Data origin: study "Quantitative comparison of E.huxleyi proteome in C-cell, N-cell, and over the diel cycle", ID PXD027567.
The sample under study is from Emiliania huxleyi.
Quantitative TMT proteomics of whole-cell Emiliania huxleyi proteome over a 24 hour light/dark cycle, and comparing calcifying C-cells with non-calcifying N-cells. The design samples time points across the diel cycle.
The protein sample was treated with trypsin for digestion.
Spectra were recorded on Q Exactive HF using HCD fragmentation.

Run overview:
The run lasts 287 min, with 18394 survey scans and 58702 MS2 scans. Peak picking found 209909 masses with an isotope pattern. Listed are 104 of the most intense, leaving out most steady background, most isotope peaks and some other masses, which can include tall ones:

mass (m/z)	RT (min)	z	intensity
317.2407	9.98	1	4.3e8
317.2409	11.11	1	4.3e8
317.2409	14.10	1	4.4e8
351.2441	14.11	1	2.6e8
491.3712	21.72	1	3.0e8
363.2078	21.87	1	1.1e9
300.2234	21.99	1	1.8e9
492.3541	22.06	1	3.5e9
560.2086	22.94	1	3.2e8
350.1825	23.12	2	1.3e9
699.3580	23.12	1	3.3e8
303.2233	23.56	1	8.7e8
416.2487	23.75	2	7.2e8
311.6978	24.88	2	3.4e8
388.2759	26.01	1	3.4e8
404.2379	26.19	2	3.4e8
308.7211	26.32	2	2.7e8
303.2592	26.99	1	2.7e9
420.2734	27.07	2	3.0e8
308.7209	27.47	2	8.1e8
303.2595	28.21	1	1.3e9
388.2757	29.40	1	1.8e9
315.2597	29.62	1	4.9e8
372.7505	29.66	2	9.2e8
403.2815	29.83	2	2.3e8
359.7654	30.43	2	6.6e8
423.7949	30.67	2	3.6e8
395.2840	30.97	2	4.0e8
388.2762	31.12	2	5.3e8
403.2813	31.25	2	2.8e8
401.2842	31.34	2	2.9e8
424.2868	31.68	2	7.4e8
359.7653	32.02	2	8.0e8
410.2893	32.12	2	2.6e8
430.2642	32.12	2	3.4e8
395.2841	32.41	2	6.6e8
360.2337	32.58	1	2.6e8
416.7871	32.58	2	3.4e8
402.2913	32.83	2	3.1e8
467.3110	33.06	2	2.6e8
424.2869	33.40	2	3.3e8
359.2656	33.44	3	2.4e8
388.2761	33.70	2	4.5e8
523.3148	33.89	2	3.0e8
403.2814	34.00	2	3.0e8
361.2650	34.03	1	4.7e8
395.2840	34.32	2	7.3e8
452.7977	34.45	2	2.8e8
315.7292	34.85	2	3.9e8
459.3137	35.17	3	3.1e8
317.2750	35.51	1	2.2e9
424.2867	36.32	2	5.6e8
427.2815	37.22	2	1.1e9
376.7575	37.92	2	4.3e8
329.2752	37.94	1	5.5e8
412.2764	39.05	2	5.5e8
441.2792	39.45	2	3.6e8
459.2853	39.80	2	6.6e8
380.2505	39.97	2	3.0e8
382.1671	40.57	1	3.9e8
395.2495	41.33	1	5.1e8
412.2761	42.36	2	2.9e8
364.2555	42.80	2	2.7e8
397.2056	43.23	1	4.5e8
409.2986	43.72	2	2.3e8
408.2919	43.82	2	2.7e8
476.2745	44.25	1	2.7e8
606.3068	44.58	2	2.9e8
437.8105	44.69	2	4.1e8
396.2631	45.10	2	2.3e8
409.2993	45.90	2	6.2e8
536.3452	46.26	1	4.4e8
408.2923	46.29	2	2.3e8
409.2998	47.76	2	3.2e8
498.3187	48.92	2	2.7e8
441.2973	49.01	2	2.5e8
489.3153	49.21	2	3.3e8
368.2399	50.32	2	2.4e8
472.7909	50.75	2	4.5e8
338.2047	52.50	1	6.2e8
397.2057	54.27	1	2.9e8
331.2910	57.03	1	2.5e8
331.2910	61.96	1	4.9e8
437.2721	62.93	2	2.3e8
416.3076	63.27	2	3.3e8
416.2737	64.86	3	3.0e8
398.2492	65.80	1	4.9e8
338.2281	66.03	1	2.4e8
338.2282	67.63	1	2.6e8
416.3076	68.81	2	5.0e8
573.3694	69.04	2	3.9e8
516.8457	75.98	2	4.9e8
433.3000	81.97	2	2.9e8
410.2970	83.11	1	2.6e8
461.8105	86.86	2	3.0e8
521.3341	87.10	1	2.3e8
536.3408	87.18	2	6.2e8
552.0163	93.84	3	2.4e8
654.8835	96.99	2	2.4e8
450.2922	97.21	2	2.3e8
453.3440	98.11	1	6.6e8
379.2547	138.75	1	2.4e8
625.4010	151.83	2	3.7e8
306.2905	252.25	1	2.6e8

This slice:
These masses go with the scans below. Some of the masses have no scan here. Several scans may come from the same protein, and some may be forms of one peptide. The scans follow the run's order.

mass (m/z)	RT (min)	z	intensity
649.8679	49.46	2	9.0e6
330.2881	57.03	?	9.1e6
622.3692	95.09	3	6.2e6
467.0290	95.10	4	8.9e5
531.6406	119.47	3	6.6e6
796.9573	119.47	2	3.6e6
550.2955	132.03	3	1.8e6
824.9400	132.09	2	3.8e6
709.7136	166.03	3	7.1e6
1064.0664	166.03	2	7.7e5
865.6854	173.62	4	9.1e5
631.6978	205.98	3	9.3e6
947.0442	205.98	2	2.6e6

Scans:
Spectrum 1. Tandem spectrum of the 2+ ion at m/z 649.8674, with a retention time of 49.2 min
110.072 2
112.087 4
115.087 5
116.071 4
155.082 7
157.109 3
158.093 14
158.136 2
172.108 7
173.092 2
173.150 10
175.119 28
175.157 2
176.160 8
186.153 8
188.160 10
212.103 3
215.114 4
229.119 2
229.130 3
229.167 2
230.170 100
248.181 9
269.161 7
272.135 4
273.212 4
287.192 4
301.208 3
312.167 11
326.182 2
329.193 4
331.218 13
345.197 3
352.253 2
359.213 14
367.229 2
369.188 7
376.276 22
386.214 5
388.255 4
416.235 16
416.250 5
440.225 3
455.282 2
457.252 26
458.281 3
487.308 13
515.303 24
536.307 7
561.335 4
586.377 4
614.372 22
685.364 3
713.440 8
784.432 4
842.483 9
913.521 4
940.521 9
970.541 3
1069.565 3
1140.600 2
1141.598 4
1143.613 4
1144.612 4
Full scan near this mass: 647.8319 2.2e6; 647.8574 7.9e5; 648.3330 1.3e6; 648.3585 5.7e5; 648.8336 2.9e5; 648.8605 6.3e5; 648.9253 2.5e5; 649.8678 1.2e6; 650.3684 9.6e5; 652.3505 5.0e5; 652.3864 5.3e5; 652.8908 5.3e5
Best hit: (+229.16)-EGVVVEAGPGR [near certain]
Labelled peaks:
imm. R-NH3 112.087
int GP 155.082
y1-H2O+ 157.109
y1-NH3+ 158.093
y1+ 175.119
int GPG 212.103
y2-NH3+ 215.114
int VE 229.119
y5++ 229.130
whole tag 230.170
y3-NH3+ 312.167
y3+ 329.193
a1+ 331.218
b1+ 359.213
y4-NH3+ 369.188
y4+ 386.214
b2+ 416.235
y5-NH3+ 440.225
y5+ 457.252
a3+ 487.308
b3+ 515.303
a4+ 586.377
b4+ 614.372
y7+ 685.364
b5+ 713.440
y8+ 784.432
b6+ 842.483
b7+ 913.521
y10+ 940.521
b8+ 970.541

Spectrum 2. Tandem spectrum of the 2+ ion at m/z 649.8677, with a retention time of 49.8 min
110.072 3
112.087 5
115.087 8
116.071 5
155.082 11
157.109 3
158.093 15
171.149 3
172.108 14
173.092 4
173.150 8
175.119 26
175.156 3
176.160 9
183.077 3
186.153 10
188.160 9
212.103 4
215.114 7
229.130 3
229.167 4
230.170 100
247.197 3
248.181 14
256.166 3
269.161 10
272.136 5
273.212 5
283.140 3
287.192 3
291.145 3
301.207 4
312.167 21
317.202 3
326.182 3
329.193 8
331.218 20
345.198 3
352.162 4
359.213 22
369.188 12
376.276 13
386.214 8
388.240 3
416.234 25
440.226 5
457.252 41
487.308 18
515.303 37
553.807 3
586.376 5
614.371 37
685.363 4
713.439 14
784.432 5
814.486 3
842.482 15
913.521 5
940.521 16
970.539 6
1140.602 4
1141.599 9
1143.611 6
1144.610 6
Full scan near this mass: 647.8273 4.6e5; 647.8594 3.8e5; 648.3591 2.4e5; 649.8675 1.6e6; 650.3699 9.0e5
The same precursor as scan 1. The peaks in common include that scan's y1+, y3+, y4+, y5+, y5++, y7+, y8+ and y10+.
Best hit: (+229.16)-EGVVVEAGPGR [near certain]
Labelled peaks:
imm. R-NH3 112.087
int GP 155.082
y1-H2O+ 157.109
y1-NH3+ 158.093
y1+ 175.119
int GPG 212.103
y2-NH3+ 215.114
y5++ 229.130
whole tag 230.170
int GVV 256.166
int AGPG 283.140
y3-NH3+ 312.167
y3+ 329.193
a1+ 331.218
b1+ 359.213
y4-NH3+ 369.188
y4+ 386.214
a2+ 388.240
b2+ 416.234
y5-NH3+ 440.226
y5+ 457.252
a3+ 487.308
b3+ 515.303
a4+ 586.376
b4+ 614.371
y7+ 685.363
b5+ 713.439
y8+ 784.432
a6+ 814.486
b6+ 842.482
b7+ 913.521
y10+ 940.521
b8+ 970.539

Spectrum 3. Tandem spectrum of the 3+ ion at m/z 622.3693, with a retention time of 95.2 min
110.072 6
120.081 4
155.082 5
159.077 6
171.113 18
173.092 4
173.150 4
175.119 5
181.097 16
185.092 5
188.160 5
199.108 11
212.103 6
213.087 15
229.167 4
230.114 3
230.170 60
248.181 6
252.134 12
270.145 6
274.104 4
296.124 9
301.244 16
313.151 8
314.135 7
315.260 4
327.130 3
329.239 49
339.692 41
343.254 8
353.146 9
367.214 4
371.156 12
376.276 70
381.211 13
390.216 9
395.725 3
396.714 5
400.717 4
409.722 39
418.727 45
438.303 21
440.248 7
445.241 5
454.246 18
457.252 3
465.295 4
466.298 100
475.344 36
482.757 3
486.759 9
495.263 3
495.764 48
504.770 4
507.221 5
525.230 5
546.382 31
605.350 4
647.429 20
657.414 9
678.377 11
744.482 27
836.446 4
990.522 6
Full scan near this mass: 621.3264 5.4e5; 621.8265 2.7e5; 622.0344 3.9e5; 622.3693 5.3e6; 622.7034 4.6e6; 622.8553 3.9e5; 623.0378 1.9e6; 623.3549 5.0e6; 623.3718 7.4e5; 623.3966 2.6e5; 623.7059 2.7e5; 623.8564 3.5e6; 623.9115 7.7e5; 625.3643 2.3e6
Best hit: (+229.16)-VHPDTGATLPTAVK(+229.16) [near certain]
Labelled peaks:
imm. H 110.072
int AT-H2O 155.082
int TG 159.077
int AV 171.113
int AT 173.092
int PT-H2O 181.097
int PD-CO 185.092
int PT 199.108
int TGA-H2O 212.103
int PD 213.087
int TGA 230.114
whole tag 230.170
int PTA-H2O 252.134
int PTA 270.145
int DTG 274.104
int PDT-H2O 296.124
a1+ 301.244
int PDT 314.135
b1+ 329.239
b4++ 339.692
int PDTG 371.156
y1+ 376.276
b5-H2O++ 381.211
b5++ 390.216
b6-H2O++ 409.722
b6++ 418.727
a2+ 438.303
b7-H2O++ 445.241
b7++ 454.246
b2+ 466.298
y2+ 475.344
b8-H2O++ 495.764
b8++ 504.770
y3+ 546.382
y4+ 647.429
b4+ 678.377
y5+ 744.482
b6+ 836.446
b8-H2O+ 990.522

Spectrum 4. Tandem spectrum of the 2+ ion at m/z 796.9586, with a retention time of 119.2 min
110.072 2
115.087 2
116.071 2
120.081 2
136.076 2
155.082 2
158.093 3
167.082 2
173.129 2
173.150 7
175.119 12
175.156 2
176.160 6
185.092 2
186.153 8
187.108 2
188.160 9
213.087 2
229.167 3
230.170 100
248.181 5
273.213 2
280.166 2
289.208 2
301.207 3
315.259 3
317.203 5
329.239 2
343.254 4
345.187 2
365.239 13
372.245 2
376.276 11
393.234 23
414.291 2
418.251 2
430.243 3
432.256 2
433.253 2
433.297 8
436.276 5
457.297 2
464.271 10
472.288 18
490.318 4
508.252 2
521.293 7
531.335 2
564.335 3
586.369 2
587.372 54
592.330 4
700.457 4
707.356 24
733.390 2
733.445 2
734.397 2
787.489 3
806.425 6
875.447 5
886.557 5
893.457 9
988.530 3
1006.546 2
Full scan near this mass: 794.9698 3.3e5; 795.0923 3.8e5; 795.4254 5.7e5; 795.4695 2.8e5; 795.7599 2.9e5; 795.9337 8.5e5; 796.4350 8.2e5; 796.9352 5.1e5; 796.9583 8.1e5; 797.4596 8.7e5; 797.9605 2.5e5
Best hit: (+229.16)-YAGADVSLPGGK(+229.16) [near certain]
Labelled peaks:
imm. Y 136.076
int PG 155.082
int VS 187.108
whole tag 230.170
a1+ 365.239
y1+ 376.276
b1+ 393.234
y2+ 433.297
a2+ 436.276
b2+ 464.271
y3+ 490.318
b3+ 521.293
a4+ 564.335
y4+ 587.372
b4+ 592.330
y5+ 700.457
b5+ 707.356
y6+ 787.489
b6+ 806.425
b7-H2O+ 875.447
y7+ 886.557
b7+ 893.457
b8-H2O+ 988.530
b8+ 1006.546

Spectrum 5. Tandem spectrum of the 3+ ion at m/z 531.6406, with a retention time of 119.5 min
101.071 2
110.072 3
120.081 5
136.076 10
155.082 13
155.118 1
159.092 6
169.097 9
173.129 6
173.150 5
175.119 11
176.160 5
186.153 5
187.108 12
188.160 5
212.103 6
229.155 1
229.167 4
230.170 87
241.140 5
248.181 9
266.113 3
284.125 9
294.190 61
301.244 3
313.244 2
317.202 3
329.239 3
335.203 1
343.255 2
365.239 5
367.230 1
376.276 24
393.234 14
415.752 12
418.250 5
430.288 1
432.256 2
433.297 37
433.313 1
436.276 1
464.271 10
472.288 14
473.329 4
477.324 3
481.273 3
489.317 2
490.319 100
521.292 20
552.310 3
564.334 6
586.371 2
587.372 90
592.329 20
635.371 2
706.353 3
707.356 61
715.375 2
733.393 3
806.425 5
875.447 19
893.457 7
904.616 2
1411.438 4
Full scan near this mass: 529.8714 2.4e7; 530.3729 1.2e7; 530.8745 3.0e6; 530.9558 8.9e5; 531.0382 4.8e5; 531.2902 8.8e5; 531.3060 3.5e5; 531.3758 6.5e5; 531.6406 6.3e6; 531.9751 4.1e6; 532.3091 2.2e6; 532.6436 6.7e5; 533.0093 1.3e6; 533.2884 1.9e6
Same neutral mass as scan 4, at another charge and at about the same time. The peaks in common include that scan's b4+, b5+, b6+, b7+, y1+, y2+, y3+ and y4+.
Best hit: (+229.16)-YAGADVSLPGGK(+229.16) [near certain]
Labelled peaks:
imm. Y 136.076
int PG 155.082
int VS-H2O 169.097
int VS 187.108
int PGG 212.103
whole tag 230.170
y4++ 294.190
a1+ 365.239
y1+ 376.276
b1+ 393.234
y2+ 433.297
a2+ 436.276
b2+ 464.271
y3+ 490.319
b3+ 521.292
a4+ 564.334
y4+ 587.372
b4+ 592.329
b5+ 707.356
b6+ 806.425
b7-H2O+ 875.447
b7+ 893.457

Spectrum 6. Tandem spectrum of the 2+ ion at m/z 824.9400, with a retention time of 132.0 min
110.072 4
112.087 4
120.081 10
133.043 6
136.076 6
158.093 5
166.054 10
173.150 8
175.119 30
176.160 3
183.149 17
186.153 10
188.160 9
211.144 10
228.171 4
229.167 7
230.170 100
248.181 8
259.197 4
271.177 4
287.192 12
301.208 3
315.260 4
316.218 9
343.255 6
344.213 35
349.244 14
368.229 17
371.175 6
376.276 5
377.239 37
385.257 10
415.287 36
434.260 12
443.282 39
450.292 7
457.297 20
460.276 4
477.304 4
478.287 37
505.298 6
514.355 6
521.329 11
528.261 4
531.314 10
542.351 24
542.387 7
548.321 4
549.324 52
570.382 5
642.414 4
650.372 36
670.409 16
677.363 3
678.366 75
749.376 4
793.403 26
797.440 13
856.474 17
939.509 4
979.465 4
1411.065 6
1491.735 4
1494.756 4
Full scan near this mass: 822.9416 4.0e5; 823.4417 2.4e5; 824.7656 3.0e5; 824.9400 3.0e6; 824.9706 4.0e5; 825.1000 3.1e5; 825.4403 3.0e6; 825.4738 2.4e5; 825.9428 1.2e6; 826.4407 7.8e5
Best hit: (+229.16)-GGVVQADTFC(+57.02)PLR [near certain]
Labelled peaks:
imm. R-NH3 112.087
imm. F 120.081
imm. C(cam) 133.043
y1-NH3+ 158.093
y1+ 175.119
whole tag 230.170
a1+ 259.197
y2-NH3+ 271.177
b1+ 287.192
a2+ 316.218
b2+ 344.213
y3-NH3+ 368.229
int C(+57.02)PL 371.175
y3+ 385.257
a3+ 415.287
b3+ 443.282
a4+ 514.355
y4-NH3+ 528.261
b4+ 542.351
a5+ 642.414
b5+ 670.409
y6+ 793.403
b7+ 856.474
b8-H2O+ 939.509
y8+ 979.465

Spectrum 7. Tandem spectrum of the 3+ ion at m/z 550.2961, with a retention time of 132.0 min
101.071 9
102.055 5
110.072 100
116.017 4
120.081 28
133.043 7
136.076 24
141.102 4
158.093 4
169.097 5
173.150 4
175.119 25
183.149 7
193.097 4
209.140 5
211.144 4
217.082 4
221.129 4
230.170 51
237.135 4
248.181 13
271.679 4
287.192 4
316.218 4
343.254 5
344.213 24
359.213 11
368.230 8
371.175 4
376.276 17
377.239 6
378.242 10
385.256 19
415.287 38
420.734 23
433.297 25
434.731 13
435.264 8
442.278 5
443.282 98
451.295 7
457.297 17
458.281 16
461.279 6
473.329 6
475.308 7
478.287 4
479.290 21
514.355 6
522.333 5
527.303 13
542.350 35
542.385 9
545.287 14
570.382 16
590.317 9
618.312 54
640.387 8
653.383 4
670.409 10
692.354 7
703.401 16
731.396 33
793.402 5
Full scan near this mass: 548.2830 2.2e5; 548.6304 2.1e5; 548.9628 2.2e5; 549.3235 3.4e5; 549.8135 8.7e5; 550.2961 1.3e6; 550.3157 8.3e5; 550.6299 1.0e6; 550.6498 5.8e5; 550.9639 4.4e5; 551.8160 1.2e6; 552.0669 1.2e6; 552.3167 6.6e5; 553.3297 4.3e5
Same neutral mass as scan 6, in a different charge state and at about the same time. The peaks in common include that scan's b1+, b2+, b3+, b4+, b5+, y1+, y3+ and y6+.
Best hit: (+229.16)-GGVVQADTFC(+57.02)PLR [near certain]
Labelled peaks:
imm. Q 101.071
imm. F 120.081
imm. C(cam) 133.043
y1-NH3+ 158.093
y1+ 175.119
whole tag 230.170
b1+ 287.192
a2+ 316.218
b2+ 344.213
y3-NH3+ 368.230
int C(+57.02)PL 371.175
y3+ 385.256
a3+ 415.287
b3+ 443.282
a4+ 514.355
b4+ 542.350
y4+ 545.287
b5-NH3+ 653.383
b5+ 670.409
y5+ 692.354
y6+ 793.402

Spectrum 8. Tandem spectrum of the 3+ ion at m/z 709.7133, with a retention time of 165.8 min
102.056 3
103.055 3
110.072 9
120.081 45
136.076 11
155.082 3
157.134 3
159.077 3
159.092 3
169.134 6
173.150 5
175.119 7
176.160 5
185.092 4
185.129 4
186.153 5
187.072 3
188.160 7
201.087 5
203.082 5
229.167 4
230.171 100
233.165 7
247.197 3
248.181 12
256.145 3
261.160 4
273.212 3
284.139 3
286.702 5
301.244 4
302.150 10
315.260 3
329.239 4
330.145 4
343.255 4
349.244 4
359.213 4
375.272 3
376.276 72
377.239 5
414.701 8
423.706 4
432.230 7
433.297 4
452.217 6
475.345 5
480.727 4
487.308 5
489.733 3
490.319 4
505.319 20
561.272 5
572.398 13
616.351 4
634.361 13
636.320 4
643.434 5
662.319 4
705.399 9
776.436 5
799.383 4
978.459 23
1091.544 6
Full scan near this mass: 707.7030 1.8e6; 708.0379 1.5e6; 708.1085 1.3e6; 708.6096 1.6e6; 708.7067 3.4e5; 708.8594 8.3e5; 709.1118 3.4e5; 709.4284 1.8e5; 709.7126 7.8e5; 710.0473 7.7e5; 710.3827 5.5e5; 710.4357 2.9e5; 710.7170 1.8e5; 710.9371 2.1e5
Best hit: (+229.16)-SDETTTGGLFLAAEEK(+229.16) [near certain]
Labelled peaks:
imm. E 102.056
imm. F 120.081
whole tag 230.171
y1+ 376.276
b2+ 432.230
y2-H2O+ 487.308
y2+ 505.319
b3+ 561.272
y3-H2O+ 616.351
y3+ 634.361
b4+ 662.319
y4+ 705.399
y5+ 776.436
b8+ 978.459
b9+ 1091.544

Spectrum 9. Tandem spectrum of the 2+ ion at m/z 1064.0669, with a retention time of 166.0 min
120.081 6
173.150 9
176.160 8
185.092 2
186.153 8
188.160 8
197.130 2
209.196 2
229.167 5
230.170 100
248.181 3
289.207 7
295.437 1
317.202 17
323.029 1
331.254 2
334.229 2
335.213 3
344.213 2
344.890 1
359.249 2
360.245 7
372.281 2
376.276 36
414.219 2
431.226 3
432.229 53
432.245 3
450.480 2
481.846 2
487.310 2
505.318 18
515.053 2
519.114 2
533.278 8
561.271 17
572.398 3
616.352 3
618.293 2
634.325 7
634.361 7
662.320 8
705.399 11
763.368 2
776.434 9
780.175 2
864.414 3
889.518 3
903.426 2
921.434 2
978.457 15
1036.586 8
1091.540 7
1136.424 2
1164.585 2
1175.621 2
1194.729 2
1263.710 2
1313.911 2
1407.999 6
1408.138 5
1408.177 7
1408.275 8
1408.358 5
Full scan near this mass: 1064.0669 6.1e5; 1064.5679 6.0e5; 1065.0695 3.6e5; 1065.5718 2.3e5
The same neutral mass as scan 8, in a different charge state and at about the same time. Shared peaks include scan 8's b4+, b8+, b9+, y1+, y2+, y3+, y4+ and y5+.
Best hit: (+229.16)-SDETTTGGLFLAAEEK(+229.16) [near certain]
Labelled peaks:
imm. F 120.081
whole tag 230.170
a1+ 289.207
b1+ 317.202
y1-NH3+ 359.249
y1+ 376.276
b2-H2O+ 414.219
b2+ 432.229
y2-H2O+ 487.310
y2+ 505.318
a3+ 533.278
b3+ 561.271
y3-H2O+ 616.352
a4+ 634.325
y3+ 634.361
b4+ 662.320
y4+ 705.399
b5+ 763.368
y5+ 776.434
b6+ 864.414
y6+ 889.518
b7-H2O+ 903.426
b7+ 921.434
b8+ 978.457
y7+ 1036.586
b9+ 1091.540
y10+ 1263.710

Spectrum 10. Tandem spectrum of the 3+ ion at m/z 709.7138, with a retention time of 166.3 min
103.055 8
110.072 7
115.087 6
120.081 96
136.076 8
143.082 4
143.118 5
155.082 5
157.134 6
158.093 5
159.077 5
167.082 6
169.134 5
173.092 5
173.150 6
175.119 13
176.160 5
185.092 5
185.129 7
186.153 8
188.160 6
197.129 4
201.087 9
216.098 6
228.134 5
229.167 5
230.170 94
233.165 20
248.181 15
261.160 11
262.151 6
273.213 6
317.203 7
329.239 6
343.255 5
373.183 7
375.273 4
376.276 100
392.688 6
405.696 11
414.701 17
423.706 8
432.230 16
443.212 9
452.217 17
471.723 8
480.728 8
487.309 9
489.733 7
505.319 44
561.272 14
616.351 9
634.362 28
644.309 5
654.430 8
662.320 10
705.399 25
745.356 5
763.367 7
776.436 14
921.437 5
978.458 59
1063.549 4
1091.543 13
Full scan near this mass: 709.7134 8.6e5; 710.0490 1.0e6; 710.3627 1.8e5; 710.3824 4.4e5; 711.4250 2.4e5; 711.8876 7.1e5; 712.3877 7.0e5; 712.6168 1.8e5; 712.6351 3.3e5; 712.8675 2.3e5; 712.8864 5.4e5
The same neutral mass as scan 9, at another charge and at about the same time. The peaks in common include that scan's b7+, b8+, b9+, y1+, y2+, y3+, y4+ and y5+.
Best hit: (+229.16)-SDETTTGGLFLAAEEK(+229.16) [near certain]
Labelled peaks:
int AA-CO 115.087
imm. F 120.081
int AA 143.082
int LA-CO 157.134
int TG 159.077
int AE-CO 173.092
int LA 185.129
int AE 201.087
int TGG 216.098
int GGL 228.134
whole tag 230.170
int LF-CO 233.165
int LF 261.160
b1+ 317.203
y1+ 376.276
b2+ 432.230
y2-H2O+ 487.309
y2+ 505.319
b3+ 561.272
y3-H2O+ 616.351
y3+ 634.362
b4-H2O+ 644.309
b4+ 662.320
y4+ 705.399
b5-H2O+ 745.356
b5+ 763.367
y5+ 776.436
b7+ 921.437
b8+ 978.458
a9+ 1063.549
b9+ 1091.543

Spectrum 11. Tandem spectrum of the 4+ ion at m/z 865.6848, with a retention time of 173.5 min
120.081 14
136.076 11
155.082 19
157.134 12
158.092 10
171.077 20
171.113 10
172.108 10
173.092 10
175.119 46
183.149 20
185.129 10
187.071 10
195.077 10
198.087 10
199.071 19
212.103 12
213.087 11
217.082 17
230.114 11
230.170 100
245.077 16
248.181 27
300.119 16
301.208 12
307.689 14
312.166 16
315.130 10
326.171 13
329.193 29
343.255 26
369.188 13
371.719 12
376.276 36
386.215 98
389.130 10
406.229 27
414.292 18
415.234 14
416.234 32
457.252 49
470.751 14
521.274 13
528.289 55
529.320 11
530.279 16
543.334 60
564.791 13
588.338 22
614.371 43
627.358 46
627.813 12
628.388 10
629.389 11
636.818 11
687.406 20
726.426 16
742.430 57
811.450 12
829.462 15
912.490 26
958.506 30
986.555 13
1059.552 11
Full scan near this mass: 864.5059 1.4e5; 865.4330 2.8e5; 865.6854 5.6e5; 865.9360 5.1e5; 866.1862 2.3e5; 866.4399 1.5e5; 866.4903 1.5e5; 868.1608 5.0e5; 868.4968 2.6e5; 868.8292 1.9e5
Best hit: (+229.16)-LAEAQSETSSGIALATGDDEAATQGEVVAAGPGR via the M+1 peak [very likely]
Labelled peaks:
int GP 155.082
int IA-CO 157.134
y1-NH3+ 158.092
int GI 171.113
int AT 173.092
y1+ 175.119
int IA 185.129
int GE 187.071
int SE-H2O 199.071
int GPG 212.103
int SE 217.082
int TQ 230.114
whole tag 230.170
int DE 245.077
y3-NH3+ 312.166
int QGE 315.130
y3+ 329.193
b1+ 343.255
y4-NH3+ 369.188
y4+ 386.215
int TGDD 389.130
b2+ 414.292
y5+ 457.252
y6+ 528.289
b3+ 543.334
b4+ 614.371
y7+ 627.358
y8+ 726.426
b5+ 742.430
b6-H2O+ 811.450
b6+ 829.462
y10+ 912.490
b7+ 958.506
b8+ 1059.552

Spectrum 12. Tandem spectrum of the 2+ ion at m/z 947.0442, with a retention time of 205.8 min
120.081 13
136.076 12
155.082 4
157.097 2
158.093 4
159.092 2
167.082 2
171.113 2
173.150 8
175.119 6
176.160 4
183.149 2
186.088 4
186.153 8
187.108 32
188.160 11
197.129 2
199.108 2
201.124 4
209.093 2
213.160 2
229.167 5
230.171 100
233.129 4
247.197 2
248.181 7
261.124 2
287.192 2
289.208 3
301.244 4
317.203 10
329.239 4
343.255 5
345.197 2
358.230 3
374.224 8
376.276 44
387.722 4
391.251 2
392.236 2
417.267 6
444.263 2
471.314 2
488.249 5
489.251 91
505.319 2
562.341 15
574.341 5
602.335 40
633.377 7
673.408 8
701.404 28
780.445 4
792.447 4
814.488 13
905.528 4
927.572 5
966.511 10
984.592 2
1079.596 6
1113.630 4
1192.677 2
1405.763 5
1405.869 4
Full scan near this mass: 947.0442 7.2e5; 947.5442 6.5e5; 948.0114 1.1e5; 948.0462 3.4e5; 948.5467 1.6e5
Best hit: (+229.16)-SGDLVLLGEFAGEK(+229.16) [near certain]
Labelled peaks:
imm. F 120.081
int LG 171.113
int LV 213.160
whole tag 230.171
a1+ 289.208
b1+ 317.203
b2+ 374.224
y1+ 376.276
b3+ 489.251
y2+ 505.319
y3+ 562.341
a4+ 574.341
b4+ 602.335
y4+ 633.377
a5+ 673.408
b5+ 701.404
y5+ 780.445
b6+ 814.488
b7+ 927.572
y7+ 966.511
b8+ 984.592
y8+ 1079.596
b9+ 1113.630
y9+ 1192.677

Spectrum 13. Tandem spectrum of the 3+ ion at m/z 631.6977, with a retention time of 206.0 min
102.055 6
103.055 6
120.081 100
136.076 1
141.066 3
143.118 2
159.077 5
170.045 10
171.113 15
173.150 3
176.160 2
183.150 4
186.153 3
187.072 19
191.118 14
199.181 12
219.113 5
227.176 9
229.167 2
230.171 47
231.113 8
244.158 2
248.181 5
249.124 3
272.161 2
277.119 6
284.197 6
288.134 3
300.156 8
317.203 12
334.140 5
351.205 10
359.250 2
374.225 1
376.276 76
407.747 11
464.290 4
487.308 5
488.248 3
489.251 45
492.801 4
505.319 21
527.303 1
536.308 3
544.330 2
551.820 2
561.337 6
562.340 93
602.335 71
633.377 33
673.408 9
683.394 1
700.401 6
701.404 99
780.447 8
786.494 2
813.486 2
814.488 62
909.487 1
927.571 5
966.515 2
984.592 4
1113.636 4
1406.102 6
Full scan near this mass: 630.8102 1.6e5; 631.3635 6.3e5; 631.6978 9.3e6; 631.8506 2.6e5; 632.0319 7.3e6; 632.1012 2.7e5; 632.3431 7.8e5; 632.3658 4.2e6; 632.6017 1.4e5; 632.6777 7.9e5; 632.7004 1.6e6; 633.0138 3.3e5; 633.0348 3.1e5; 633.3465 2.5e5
Same neutral mass as scan 12, in a different charge state and at about the same time. Shared peaks include scan 12's b8+, b9+, y1+, y2+, y3+, y4+, y5+ and y7+.
Best hit: (+229.16)-SGDLVLLGEFAGEK(+229.16) [near certain]
Labelled peaks:
imm. E 102.055
imm. F 120.081
int LG-CO 143.118
int GE-CO 159.077
int LG 171.113
int GE 187.072
int FA-CO 191.118
int LL-CO 199.181
int FA 219.113
int LL 227.176
whole tag 230.171
y2-H2O++ 244.158
int EF-CO 249.124
int EF 277.119
int LLG 284.197
int LGE 300.156
b1+ 317.203
int GEF 334.140
y1-NH3+ 359.250
b2+ 374.225
y1+ 376.276
y2-H2O+ 487.308
b3+ 489.251
y2+ 505.319
y3-H2O+ 544.330
y3+ 562.340
b4+ 602.335
y4+ 633.377
a5+ 673.408
b5-H2O+ 683.394
b5+ 701.404
y5+ 780.447
a6+ 786.494
b6+ 814.488
y6+ 909.487
b7+ 927.571
y7+ 966.515
b8+ 984.592
b9+ 1113.636

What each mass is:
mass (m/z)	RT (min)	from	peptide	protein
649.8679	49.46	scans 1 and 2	(+229.16)-EGVVVEAGPGR	20 kDa chaperonin, chloroplastic (A0A7S3TUW7)
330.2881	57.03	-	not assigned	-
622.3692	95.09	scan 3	(+229.16)-VHPDTGATLPTAVK(+229.16)	20 kDa chaperonin, chloroplastic (A0A7S3TUW7)
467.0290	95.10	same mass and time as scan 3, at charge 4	(+229.16)-VHPDTGATLPTAVK(+229.16)	20 kDa chaperonin, chloroplastic (A0A7S3TUW7)
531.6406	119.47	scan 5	(+229.16)-YAGADVSLPGGK(+229.16)	20 kDa chaperonin, chloroplastic (A0A7S3TUW7)
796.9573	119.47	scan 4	(+229.16)-YAGADVSLPGGK(+229.16)	20 kDa chaperonin, chloroplastic (A0A7S3TUW7)
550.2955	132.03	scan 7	(+229.16)-GGVVQADTFC(+57.02)PLR	20 kDa chaperonin, chloroplastic (A0A7S3TUW7)
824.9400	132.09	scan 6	(+229.16)-GGVVQADTFC(+57.02)PLR	20 kDa chaperonin, chloroplastic (A0A7S3TUW7)
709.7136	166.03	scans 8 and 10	(+229.16)-SDETTTGGLFLAAEEK(+229.16)	20 kDa chaperonin, chloroplastic (A0A7S3TUW7)
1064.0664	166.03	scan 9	(+229.16)-SDETTTGGLFLAAEEK(+229.16)	20 kDa chaperonin, chloroplastic (A0A7S3TUW7)
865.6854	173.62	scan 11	(+229.16)-LAEAQSETSSGIALATGDDEAATQGEVVAAGPGR via the M+1 peak	20 kDa chaperonin, chloroplastic (A0A7S3TUW7)
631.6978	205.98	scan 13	(+229.16)-SGDLVLLGEFAGEK(+229.16)	20 kDa chaperonin, chloroplastic (A0A7S3TUW7)
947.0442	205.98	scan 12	(+229.16)-SGDLVLLGEFAGEK(+229.16)	20 kDa chaperonin, chloroplastic (A0A7S3TUW7)

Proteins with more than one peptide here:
- Scans 1, 2, 3, 4, 5, 6, 7, 8, 9, 10, 11, 12 and 13: 7 peptides of 20 kDa chaperonin, chloroplastic (EHUX00137_LOCUS44703, A0A7S3TUW7). These scans cover residues 70-85, 90-128, 150-162, 169-202 and 225-236 of its 249 residues.